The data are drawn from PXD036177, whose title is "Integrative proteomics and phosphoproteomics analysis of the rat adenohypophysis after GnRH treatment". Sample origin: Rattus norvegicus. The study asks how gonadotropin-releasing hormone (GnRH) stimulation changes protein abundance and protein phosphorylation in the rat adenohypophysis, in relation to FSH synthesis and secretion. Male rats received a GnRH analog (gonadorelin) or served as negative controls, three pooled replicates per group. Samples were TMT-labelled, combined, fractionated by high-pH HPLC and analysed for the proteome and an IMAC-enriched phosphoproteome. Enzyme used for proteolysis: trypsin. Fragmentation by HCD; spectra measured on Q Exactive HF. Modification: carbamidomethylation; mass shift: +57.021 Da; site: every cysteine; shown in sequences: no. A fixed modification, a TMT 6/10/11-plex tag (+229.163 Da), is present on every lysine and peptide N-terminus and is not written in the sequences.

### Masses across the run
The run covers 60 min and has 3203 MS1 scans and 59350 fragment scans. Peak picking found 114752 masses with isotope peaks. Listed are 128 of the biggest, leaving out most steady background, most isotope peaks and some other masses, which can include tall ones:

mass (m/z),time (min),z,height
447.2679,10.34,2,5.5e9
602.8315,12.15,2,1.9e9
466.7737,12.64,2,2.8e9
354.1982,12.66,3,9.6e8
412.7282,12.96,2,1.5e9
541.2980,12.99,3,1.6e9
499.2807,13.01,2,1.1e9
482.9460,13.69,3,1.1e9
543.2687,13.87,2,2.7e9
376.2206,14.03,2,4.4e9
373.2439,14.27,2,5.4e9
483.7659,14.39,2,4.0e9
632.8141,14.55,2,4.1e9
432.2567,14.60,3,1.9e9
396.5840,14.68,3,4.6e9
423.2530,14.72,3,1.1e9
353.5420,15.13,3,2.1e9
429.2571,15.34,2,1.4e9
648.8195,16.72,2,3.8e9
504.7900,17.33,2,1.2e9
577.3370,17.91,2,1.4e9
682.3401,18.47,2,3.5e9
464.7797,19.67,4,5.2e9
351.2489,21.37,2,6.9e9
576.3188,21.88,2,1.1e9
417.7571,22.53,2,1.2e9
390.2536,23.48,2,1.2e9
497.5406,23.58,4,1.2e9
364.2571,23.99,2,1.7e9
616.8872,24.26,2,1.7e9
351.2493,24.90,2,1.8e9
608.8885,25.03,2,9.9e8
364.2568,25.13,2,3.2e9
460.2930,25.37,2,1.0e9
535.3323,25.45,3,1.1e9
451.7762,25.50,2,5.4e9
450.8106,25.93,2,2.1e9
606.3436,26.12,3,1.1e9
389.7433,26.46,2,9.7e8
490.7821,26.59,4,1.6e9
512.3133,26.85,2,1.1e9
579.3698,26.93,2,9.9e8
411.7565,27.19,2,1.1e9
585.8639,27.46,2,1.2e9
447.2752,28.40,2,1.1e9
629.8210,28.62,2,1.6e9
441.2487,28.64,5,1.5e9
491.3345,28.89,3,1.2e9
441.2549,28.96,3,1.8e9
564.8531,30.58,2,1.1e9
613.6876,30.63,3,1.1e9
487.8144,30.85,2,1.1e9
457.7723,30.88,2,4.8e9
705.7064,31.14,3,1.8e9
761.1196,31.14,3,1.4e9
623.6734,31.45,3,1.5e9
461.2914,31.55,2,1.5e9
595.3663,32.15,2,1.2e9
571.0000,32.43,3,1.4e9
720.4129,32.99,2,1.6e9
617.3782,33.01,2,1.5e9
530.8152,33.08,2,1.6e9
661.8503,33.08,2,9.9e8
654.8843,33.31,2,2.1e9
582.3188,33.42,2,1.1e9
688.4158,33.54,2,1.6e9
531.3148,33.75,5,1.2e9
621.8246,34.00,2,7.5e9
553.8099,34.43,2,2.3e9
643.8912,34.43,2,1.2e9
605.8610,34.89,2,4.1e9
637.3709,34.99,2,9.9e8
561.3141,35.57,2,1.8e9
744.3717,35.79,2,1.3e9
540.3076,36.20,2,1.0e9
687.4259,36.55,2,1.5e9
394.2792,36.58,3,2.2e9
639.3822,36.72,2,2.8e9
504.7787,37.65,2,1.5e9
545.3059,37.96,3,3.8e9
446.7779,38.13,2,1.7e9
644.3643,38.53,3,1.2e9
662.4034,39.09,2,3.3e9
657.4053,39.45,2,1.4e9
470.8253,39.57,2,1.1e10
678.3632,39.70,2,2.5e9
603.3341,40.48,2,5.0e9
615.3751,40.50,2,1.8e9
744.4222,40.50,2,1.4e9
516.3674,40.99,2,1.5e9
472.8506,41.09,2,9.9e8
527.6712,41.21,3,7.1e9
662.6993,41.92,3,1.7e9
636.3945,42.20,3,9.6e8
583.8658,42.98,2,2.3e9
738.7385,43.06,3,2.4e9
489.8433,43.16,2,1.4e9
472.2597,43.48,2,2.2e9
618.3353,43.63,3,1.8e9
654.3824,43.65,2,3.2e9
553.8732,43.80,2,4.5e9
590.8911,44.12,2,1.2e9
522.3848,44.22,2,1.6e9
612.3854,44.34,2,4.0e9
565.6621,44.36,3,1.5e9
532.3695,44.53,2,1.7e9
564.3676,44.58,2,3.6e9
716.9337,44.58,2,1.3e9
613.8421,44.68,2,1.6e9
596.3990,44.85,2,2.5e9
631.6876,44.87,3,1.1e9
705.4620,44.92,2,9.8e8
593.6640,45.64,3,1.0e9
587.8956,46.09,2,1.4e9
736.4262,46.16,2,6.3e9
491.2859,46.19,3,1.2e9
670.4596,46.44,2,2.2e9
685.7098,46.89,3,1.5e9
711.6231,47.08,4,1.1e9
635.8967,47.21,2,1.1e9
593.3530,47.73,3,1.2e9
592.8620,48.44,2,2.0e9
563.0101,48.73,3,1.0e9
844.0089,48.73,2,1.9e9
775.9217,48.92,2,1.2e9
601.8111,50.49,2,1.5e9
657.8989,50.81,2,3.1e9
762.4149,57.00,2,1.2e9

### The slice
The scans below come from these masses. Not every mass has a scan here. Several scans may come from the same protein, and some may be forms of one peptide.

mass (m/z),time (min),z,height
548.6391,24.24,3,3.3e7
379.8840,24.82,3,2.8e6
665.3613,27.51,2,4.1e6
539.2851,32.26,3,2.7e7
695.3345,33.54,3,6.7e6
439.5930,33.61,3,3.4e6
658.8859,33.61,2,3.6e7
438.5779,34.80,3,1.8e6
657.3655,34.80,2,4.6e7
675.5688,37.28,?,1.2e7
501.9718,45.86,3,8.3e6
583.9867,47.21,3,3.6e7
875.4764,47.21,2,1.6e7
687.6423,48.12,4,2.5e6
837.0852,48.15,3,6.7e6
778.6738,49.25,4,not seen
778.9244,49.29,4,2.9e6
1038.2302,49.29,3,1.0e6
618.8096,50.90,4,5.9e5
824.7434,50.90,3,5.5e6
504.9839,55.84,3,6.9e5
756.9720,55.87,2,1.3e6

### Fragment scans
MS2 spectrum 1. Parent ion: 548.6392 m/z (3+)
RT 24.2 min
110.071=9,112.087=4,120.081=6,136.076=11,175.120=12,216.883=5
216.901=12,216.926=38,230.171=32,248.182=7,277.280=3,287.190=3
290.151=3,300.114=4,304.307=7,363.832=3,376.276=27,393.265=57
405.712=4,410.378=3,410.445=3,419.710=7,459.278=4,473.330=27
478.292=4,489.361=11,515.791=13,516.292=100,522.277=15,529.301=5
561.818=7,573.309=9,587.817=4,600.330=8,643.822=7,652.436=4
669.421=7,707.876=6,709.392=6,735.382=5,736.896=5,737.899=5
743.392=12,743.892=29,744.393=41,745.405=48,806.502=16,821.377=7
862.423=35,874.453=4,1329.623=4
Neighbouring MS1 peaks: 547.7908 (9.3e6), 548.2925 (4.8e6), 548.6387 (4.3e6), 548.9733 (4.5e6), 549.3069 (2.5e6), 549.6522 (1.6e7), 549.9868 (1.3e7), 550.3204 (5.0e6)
Ranking:
  YECRPGYIK: 90%
Source protein: Complement component receptor 1-like protein (Cr1l, Q63135)
Labelled peaks: immonium R-NH3 112.087, immonium Y 136.076, intact tag 230.171, y1 376.276, b4^2 419.710, y2 489.361, b2 522.277, y7^2 561.818, y3 652.436, y5 806.502, b4-NH3 821.377

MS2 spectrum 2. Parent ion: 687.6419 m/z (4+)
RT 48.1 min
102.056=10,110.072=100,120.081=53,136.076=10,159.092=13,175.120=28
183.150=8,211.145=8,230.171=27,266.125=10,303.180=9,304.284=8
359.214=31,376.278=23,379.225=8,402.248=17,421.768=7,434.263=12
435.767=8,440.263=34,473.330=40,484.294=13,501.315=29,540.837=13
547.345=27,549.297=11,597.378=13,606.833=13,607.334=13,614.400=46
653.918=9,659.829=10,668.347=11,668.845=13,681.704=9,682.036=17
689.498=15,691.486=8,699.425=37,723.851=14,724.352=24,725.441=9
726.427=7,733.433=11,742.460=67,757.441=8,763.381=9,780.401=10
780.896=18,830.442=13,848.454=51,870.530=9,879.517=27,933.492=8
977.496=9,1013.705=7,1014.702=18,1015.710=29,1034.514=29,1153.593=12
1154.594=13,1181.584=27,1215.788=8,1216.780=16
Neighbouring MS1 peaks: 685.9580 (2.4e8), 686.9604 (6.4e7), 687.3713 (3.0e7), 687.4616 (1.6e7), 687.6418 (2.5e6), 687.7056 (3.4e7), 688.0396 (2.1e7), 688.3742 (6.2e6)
Ranking:
  REELIPLILCTACLHPEPK: 99%
Source protein: RAB11-binding protein RELCH (Relch, A0A8I6ARP7)
Labelled peaks: immonium E 102.056, immonium H 110.072, intact tag 230.171, y1 376.278, b4^2 379.225, b5^2 435.767, y2 473.330, b6^2 484.294, b7^2 540.837, b8^2 597.378, b9^2 653.918, y4 699.425, b4 757.441, b5 870.530

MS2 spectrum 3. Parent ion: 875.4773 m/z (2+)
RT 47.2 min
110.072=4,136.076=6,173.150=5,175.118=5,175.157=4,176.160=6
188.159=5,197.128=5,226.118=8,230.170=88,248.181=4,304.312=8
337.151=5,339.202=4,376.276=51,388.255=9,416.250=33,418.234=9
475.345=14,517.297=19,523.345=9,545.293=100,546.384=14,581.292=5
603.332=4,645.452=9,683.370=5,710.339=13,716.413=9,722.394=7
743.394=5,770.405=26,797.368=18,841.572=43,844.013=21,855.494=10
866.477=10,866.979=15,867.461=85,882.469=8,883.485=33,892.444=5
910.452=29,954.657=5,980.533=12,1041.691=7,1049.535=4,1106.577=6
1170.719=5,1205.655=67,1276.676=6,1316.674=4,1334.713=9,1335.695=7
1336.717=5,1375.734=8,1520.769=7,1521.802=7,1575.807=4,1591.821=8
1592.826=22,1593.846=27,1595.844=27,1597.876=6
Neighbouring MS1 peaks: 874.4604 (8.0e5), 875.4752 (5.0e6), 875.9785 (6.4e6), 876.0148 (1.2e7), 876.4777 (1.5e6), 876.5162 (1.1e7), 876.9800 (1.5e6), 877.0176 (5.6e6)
Ranking:
  WEPQLPSCFK: 99%
Source protein: Complement component receptor 1-like protein (Cr1l, Q63135)
Labelled peaks: internal-PQ 226.118, intact tag 230.170, internal-PQL 339.202, y1 376.276, a1 388.255, b1 416.250, a2 517.297, y2 523.345, b2 545.293, y8^2 603.332, y3 683.370, b4 770.405, a5 855.494, p-H2O^2 866.477, p-H2O^2+i 866.979, y5 867.461, b5 883.485, b6 980.533, y8 1205.655

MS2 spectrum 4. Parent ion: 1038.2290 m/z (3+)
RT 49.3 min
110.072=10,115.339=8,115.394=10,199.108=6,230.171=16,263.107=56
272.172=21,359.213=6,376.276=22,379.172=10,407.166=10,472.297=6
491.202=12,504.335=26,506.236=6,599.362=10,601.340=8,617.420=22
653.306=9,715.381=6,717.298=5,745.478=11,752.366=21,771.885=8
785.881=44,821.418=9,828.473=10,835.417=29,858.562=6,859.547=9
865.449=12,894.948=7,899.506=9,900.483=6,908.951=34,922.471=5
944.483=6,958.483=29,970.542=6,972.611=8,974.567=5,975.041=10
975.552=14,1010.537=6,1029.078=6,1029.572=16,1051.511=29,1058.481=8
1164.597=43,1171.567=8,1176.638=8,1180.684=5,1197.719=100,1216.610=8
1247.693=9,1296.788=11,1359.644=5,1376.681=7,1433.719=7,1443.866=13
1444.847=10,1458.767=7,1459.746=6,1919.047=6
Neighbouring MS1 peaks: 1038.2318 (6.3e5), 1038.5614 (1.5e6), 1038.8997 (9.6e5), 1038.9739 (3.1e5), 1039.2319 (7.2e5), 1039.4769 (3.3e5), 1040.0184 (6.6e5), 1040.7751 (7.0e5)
Ranking:
  SCGAFLGELPN[+0.9840]GHVFVPQNLQLGAK: 95%
Source protein: Complement component receptor 1-like protein (Cr1l, Q63135)
Labelled peaks: immonium H 110.072, intact tag 230.171, y1 376.276, internal-PN[+0.9840]GH 407.166, y3 504.335, internal-PN[+0.9840]GHV 506.236, y9^2 599.362, y4 617.420, internal-PN[+0.9840]GHVF 653.306, y5 745.478, b5 752.366, b13^2 785.881, b14^2 835.417, y6 858.562, b6 865.449, b15^2 908.951, b7 922.471, b16^2 958.483, y7 972.611, y16^2 975.041, b8 1051.511, b9 1164.597, y9-NH3 1180.684, y9 1197.719, y10 1296.788, b11-NH3 1359.644, b11 1376.681, y11 1443.866

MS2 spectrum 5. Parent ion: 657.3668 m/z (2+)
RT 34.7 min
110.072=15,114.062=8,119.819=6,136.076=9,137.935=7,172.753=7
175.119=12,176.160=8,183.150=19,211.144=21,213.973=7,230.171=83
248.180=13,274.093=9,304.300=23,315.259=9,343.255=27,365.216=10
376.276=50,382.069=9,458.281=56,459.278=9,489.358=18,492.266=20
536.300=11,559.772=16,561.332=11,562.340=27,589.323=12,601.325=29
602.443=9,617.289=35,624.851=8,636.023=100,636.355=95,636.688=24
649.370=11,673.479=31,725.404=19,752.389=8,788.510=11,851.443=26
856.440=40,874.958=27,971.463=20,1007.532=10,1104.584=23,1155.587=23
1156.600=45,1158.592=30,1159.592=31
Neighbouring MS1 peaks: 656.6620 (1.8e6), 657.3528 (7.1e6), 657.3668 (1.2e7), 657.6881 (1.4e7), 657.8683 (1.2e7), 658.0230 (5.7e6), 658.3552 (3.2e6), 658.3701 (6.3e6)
Ranking:
  LDMYGEK: 99%
Source protein: AP-3 complex subunit mu-1 (Ap3m1, P53676) (or a close relative)
Labelled peaks: immonium Y 136.076, intact tag 230.171, a1 315.259, b1 343.255, y1 376.276, b2 458.281, a3 561.332, y3 562.340, b3 589.323, y4 725.404, b4 752.389, y5 856.440, y6 971.463

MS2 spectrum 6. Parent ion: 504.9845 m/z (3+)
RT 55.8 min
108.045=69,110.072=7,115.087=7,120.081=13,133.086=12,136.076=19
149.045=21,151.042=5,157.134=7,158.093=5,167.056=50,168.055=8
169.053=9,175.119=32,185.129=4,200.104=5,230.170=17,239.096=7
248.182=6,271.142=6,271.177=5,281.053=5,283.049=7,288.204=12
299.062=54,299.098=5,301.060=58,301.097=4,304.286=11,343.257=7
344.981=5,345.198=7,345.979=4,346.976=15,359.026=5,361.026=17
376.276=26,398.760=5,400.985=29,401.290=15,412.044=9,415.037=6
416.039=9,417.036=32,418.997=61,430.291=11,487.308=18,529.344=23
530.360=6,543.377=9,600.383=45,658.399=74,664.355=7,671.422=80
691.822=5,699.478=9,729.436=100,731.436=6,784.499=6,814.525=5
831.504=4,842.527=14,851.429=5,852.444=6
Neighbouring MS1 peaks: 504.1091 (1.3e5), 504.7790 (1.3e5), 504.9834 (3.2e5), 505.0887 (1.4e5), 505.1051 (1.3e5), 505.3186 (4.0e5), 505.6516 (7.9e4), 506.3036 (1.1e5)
Ranking:
  LSIDAIAAQLLR: 99%
Source protein: RAB11-binding protein RELCH (Relch, A0A8I6ARP7)
Labelled peaks: y1-NH3 158.093, y1 175.119, intact tag 230.170, internal-AAQ 271.142, y2-NH3 271.177, y2 288.204, b1 343.257, y3 401.290, b2 430.291, y4 529.344, b3 543.377, y5 600.383, b4 658.399, y6 671.422, b5 729.436, y7 784.499, a6 814.525, b6 842.527

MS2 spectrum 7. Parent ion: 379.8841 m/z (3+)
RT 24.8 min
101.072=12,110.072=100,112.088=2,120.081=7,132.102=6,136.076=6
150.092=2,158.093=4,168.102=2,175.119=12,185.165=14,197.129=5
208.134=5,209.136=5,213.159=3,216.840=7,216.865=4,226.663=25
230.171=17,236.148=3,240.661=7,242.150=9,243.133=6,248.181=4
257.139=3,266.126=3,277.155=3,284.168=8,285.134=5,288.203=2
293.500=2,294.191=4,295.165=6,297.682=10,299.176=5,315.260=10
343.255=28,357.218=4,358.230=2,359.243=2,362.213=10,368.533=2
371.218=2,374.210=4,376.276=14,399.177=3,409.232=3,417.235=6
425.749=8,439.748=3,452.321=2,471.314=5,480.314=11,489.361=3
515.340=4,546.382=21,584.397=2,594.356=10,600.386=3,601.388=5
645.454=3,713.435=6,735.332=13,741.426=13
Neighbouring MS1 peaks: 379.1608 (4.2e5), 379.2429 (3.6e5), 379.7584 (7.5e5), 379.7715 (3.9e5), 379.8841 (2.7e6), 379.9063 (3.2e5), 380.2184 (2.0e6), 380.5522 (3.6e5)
Ranking:
  LHNFHQL: 95%
Source protein: Protein arginine N-methyltransferase 5 (Prmt5, A6KGU5)
Labelled peaks: immonium Q 101.072, immonium H 110.072, immonium F 120.081, y1 132.102, intact tag 230.171, b2^2 240.661, y2-H2O 242.150, y2-NH3 243.133, internal-FH-CO 257.139, internal-HQ 266.126, internal-FH 285.134, b3^2 297.682, a1 315.260, b1 343.255, b4-H2O^2 362.213, b4^2 371.218, p-NH3^3 374.210, internal-HNF 399.177, b5^2 439.748, a2 452.321, b2 480.314, b3 594.356, a4 713.435, b4 741.426

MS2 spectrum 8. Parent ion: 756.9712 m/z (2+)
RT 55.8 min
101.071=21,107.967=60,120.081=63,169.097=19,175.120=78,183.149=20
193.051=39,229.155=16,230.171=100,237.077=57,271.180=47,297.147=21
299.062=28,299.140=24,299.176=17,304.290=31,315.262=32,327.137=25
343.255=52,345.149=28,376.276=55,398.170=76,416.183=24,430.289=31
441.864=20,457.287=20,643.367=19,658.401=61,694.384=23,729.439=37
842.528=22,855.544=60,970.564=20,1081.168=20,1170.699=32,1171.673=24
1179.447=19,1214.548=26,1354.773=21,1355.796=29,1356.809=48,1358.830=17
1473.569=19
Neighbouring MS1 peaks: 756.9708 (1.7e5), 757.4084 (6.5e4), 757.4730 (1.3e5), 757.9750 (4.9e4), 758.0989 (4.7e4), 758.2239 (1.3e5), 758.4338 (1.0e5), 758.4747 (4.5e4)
The same neutral mass as scan 6, in a different charge state and at about the same time. The peaks in common include that scan's b1, b2, b4, b5, b6 and y1.
Ranking:
  LSIDAIAAQLLR: 99%
Source protein: RAB11-binding protein RELCH (Relch, A0A8I6ARP7)
Labelled peaks: immonium Q 101.071, y1 175.120, intact tag 230.171, y2-NH3 271.180, a1 315.262, b1 343.255, b2 430.289, b4 658.401, b5 729.439, b6 842.528, y8 855.544, y9 970.564, y11 1170.699

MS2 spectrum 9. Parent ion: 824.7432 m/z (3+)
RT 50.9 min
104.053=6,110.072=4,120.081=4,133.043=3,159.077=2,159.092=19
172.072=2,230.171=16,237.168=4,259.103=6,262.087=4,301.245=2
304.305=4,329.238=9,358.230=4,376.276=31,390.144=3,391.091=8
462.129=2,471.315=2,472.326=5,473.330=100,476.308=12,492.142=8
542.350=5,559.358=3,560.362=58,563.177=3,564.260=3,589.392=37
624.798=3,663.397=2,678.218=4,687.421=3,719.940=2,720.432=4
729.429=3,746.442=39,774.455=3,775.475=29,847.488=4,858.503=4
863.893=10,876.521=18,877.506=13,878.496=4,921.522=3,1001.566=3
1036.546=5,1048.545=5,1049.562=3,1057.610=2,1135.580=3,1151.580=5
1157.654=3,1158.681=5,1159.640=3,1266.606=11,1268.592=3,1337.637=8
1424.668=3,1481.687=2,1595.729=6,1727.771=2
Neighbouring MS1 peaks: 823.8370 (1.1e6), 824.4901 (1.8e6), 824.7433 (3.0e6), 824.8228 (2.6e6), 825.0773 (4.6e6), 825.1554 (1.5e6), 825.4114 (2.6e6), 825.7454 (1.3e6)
Ranking:
  VFIWTCDDASGNMWSPK: 99%
Source protein: Protein SEC13 homolog (Sec13, Q5XFW8)
Labelled peaks: immonium M 104.053, immonium F 120.081, immonium C(cam) 133.043, internal-AS 159.077, immonium W 159.092, internal-GN 172.072, intact tag 230.171, y2^2 237.168, internal-SGN 259.103, internal-TC 262.087, a1 301.245, b1 329.238, y1 376.276, internal-SGNM 390.144, internal-CDD 391.091, internal-CDDA 462.129, y2 473.330, b2 476.308, internal-TCDD 492.142, y3-H2O 542.350, y3 560.362, b3 589.392, y4 746.442, b4 775.475, b5-H2O 858.503, b5 876.521, b6 1036.546, y7 1048.545, y8 1135.580, b7 1151.580, b8 1266.606, b9 1337.637, b10 1424.668, b11 1481.687, b12 1595.729

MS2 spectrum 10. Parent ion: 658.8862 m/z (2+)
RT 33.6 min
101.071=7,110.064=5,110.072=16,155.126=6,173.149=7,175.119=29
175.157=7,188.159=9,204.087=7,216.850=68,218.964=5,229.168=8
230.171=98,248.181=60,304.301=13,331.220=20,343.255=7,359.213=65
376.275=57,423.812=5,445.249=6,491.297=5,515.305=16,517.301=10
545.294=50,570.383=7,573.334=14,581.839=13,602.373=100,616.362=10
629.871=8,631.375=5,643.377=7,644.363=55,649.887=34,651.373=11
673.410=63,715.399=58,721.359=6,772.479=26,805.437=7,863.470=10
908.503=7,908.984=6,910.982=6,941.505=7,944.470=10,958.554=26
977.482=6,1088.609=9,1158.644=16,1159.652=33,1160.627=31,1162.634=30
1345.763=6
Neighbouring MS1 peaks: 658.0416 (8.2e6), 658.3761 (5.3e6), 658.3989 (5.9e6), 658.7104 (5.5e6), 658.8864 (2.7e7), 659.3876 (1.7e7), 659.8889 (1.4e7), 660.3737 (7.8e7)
Ranking:
  EWVAPEK: 98%
Source protein: Protein arginine N-methyltransferase 5 (Prmt5, A6KGU5)
Labelled peaks: intact tag 230.171, a1 331.220, b1 359.213, y1 376.275, a2 517.301, b2 545.294, y3 602.373, a3 616.362, b3 644.363, p-H2O^2 649.887, y4 673.410, b4 715.399, y5 772.479, y6 958.554

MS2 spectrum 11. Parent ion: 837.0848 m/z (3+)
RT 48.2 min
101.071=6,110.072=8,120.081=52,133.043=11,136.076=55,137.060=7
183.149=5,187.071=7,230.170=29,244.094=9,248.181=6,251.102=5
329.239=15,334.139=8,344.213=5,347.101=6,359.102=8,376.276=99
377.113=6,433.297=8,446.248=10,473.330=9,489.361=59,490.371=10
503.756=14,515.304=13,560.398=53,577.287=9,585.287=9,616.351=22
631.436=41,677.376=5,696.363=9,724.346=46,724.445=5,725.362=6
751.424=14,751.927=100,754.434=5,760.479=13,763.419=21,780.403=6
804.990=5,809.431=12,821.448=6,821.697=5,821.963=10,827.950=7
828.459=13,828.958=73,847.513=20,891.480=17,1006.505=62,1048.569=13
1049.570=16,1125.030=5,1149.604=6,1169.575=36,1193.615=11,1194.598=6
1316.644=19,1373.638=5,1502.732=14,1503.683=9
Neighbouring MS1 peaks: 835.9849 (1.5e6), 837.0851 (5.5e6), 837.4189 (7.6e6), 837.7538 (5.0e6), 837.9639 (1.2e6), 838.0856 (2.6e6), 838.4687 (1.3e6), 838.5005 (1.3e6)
Ranking:
  VADTFQDYFGECSEAAIK: 99%
Source protein: AP-3 complex subunit mu-1 (Ap3m1, P53676)
Labelled peaks: immonium Q 101.071, immonium F 120.081, immonium C(cam) 133.043, immonium Y 136.076, internal-AD 187.071, intact tag 230.170, internal-QD 244.094, b1 329.239, internal-FGE 334.139, internal-GEC 347.101, internal-ECS-H2O 359.102, y1 376.276, internal-ECS 377.113, y2 489.361, b3 515.304, y3 560.398, b4 616.351, y4 631.436, y5 760.479, b5 763.419, y6 847.513, b6 891.480, b7 1006.505, b8 1169.575, y9 1193.615, b9 1316.644

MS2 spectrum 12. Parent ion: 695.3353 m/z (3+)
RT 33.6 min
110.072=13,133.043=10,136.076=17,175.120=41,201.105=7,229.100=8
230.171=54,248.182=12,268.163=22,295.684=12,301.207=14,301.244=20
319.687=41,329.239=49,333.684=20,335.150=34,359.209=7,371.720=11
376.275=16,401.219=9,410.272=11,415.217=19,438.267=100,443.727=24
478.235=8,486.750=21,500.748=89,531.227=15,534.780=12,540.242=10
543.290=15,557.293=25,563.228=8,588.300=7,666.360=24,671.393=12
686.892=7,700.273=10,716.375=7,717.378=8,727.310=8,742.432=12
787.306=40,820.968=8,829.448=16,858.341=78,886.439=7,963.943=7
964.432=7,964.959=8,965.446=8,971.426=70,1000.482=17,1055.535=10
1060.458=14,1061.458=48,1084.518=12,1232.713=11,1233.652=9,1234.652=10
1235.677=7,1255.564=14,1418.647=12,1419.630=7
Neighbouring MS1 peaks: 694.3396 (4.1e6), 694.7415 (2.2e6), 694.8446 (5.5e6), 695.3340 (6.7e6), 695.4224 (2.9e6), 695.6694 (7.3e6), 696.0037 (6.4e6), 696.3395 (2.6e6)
Ranking:
  AHPMYGNILASCSYDR: 99%
Source protein: Protein SEC13 homolog (Sec13, Q5XFW8)
Labelled peaks: immonium H 110.072, immonium C(cam) 133.043, immonium Y 136.076, y1 175.120, internal-PM-CO 201.105, internal-PM 229.100, intact tag 230.171, b3^2 268.163, b1 301.207, b4^2 333.684, a2 410.272, b5^2 415.217, b2 438.267, b6^2 443.727, b7^2 500.748, y4 540.242, b8^2 557.293, internal-PMYGN 563.228, b4 666.360, y5 700.273, y6 787.306, y7 858.341, b6 886.439, y8 971.426, b7 1000.482, y9 1084.518, y11 1255.564, y12 1418.647

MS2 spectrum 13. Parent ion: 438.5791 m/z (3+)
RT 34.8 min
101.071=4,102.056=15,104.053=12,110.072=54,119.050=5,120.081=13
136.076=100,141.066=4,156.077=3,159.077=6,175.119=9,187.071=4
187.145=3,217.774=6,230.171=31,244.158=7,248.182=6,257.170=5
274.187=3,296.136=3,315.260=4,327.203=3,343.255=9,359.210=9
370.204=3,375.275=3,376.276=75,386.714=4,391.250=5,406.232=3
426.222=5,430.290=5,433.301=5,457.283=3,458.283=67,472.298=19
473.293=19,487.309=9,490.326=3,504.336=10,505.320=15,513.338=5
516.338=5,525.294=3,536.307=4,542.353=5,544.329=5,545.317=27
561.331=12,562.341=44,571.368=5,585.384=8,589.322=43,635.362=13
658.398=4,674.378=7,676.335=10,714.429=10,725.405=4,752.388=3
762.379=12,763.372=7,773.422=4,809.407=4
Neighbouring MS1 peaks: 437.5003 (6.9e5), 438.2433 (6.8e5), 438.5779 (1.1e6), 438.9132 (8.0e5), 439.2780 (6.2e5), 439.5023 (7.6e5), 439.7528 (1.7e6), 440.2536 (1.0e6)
Same neutral mass as scan 5, at another charge and at about the same time. Shared peaks include scan 5's b1, b2, b3, b4, y1, y3 and y4.
Ranking:
  LDMYGEK: 99%
Source protein: AP-3 complex subunit mu-1 (Ap3m1, P53676) (or a close relative)
Labelled peaks: immonium E 102.056, immonium M 104.053, immonium Y 136.076, internal-GE-CO 159.077, internal-GE 187.071, intact tag 230.171, y2-H2O^2 244.158, a1 315.260, b1 343.255, y1 376.276, a2 430.290, b2 458.283, y2-H2O 487.309, y2 505.320, y3-H2O 544.329, y3-NH3 545.317, a3 561.331, y3 562.341, b3 589.322, y4 725.405, b4 752.388, b5 809.407

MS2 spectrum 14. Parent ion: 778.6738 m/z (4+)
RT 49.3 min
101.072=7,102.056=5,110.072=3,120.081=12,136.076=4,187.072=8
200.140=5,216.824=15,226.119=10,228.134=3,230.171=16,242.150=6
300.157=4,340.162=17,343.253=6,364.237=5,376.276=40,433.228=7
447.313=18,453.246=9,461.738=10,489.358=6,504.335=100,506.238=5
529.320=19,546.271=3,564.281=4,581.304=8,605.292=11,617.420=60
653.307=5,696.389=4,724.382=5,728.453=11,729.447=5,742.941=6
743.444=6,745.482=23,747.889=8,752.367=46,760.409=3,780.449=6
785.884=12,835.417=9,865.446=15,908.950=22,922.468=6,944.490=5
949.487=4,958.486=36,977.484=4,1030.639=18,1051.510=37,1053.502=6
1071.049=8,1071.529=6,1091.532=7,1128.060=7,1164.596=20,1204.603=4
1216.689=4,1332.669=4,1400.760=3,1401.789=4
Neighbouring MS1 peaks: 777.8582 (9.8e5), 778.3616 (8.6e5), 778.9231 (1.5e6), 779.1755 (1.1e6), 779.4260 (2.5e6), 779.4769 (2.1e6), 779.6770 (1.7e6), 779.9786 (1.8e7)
Relative to scan 4, this peptide measures about 1.00 Da lighter. Shared peaks include that scan's b6, b7, b8, b9, y1, y3, y4 and y5.
Ranking:
  SCGAFLGELPNGHVFVPQNLQLGAK: 90%
Source protein: Complement component receptor 1-like protein (Cr1l, Q63135)
Labelled peaks: immonium Q 101.072, immonium E 102.056, immonium H 110.072, immonium F 120.081, internal-GE 187.072, internal-NL-CO 200.140, internal-PQ 226.119, internal-NL 228.134, intact tag 230.171, internal-LQ 242.150, internal-LGE 300.157, internal-PQN 340.162, y1 376.276, y2 447.313, internal-PQNL 453.246, y3 504.335, internal-PQNLQ 581.304, b4 605.292, y4 617.420, y5-NH3 728.453, y5 745.482, b5 752.367, b6 865.446, b7 922.468, b16-NH3^2 949.487, b8 1051.510, b9 1164.596

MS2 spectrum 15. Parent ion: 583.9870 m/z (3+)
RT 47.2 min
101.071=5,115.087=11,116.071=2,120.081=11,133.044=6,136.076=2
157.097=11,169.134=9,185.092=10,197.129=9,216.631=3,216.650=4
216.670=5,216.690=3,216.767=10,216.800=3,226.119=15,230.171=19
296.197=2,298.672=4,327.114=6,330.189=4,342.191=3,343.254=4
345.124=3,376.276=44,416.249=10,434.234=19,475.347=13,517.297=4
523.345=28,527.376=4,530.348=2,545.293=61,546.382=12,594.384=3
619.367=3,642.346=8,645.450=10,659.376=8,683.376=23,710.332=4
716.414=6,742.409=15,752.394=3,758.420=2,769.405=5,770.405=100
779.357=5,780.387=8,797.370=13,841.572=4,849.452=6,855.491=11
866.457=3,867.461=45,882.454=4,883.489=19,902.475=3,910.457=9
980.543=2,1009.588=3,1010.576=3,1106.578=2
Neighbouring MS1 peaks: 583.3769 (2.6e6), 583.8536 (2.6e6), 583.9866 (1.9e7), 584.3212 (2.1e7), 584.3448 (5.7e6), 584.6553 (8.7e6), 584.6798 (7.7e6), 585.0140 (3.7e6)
Same neutral mass as scan 3, in a different charge state and at about the same time. Shared peaks include scan 3's b2, b4, b5, b6, y1, y2, y3 and y5.
Ranking:
  WEPQLPSCFK: 99%
Source protein: Complement component receptor 1-like protein (Cr1l, Q63135)
Labelled peaks: immonium Q 101.071, immonium F 120.081, immonium C(cam) 133.044, internal-PS-CO 157.097, internal-PS 185.092, internal-PQ 226.119, intact tag 230.171, internal-PSC-H2O 327.114, y3^2 342.191, internal-PSC 345.124, y1 376.276, b1 416.249, y5^2 434.234, a2 517.297, y2 523.345, b2 545.293, b3 642.346, y3 683.376, a4 742.409, b4-H2O 752.394, b4 770.405, y5-H2O 849.452, a5 855.491, b5-NH3 866.457, y5 867.461, b5 883.489, b6 980.543

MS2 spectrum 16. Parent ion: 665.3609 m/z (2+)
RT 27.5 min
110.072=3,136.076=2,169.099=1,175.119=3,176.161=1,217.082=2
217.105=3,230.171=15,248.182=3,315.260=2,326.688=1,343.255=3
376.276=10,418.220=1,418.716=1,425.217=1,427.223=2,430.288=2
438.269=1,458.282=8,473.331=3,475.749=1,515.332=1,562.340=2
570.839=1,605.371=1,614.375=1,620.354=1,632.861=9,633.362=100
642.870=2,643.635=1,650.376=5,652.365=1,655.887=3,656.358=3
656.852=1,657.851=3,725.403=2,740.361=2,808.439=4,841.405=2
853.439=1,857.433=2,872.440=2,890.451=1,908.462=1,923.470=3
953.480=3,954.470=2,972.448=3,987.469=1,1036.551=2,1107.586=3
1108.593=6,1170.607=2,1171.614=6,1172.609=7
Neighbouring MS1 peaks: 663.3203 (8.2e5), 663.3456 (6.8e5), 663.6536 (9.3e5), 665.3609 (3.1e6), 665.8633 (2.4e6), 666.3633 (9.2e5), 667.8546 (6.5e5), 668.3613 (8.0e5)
Against scan 5, this peptide measures about 15.99 Da heavier. Recurring here: that scan's b1, b2, y1, y3 and y4. Moved by the same mass: scan 5's y5 to 872.440, y6 to 987.469.
Ranking:
  LDM[+15.9949]YGEK: 90%
Source protein: AP-3 complex subunit mu-1 (Ap3m1, P53676) (or a close relative)
Labelled peaks: immonium Y 136.076, intact tag 230.171, a1 315.260, b1 343.255, y1 376.276, a2 430.288, b2 458.282, y3 562.340, p-CH4SO^2 633.362, p-H2O^2 656.358, p-NH3^2 656.852, y4 725.403, y5-CH4SO 808.439, y5 872.440, b6-CH4SO 890.451, y6-CH4SO 923.470, y6 987.469

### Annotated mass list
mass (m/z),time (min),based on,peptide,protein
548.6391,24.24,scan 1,YECRPGYIK,Cr1l
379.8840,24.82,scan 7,LHNFHQL,Prmt5
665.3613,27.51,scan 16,LDM[+15.9949]YGEK,Ap3m1 (or a close relative)
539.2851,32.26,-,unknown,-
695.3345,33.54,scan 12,AHPMYGNILASCSYDR,Sec13
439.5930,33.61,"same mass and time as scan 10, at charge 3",EWVAPEK,Prmt5
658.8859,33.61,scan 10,EWVAPEK,Prmt5
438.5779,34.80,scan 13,LDMYGEK,Ap3m1 (or a close relative)
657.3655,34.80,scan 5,LDMYGEK,Ap3m1 (or a close relative)
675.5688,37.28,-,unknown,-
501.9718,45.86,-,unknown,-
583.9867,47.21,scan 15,WEPQLPSCFK,Cr1l
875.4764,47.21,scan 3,WEPQLPSCFK,Cr1l
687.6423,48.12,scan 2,REELIPLILCTACLHPEPK,Relch
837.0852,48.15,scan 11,VADTFQDYFGECSEAAIK,Ap3m1
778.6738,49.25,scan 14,SCGAFLGELPNGHVFVPQNLQLGAK,Cr1l
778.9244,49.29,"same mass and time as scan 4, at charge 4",SCGAFLGELPN[+0.9840]GHVFVPQNLQLGAK,Cr1l
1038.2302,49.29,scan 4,SCGAFLGELPN[+0.9840]GHVFVPQNLQLGAK,Cr1l
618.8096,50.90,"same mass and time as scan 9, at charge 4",VFIWTCDDASGNMWSPK,Sec13
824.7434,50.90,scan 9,VFIWTCDDASGNMWSPK,Sec13
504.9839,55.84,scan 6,LSIDAIAAQLLR,Relch
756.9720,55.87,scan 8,LSIDAIAAQLLR,Relch

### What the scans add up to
- Scans 1, 3, 4, 14 and 15: 3 peptides of Complement component receptor 1-like protein (Cr1l, Q63135). These scans cover residues 66-74, 281-290 and 293-317 of its 559 residues.
- Scans 2, 6 and 8: 2 peptides of RAB11-binding protein RELCH (Relch, A0A8I6ARP7). These scans cover residues 92-103 and 541-559 of its 1218 residues.
- Scans 5, 11, 13 and 16: 2 peptides of AP-3 complex subunit mu-1 (Ap3m1, P53676). These scans cover residues 86-103 and 392-398 of its 418 residues. 1 of the peptides could also come from a close relative.
- Scans 7 and 10: 2 peptides of Protein arginine N-methyltransferase 5 (Prmt5, A6KGU5). These scans cover residues 422-428 and 506-512 of its 637 residues.
- Scans 9 and 12: 2 peptides of Protein SEC13 homolog (Sec13, Q5XFW8). These scans cover residues 66-81 and 240-256 of its 322 residues.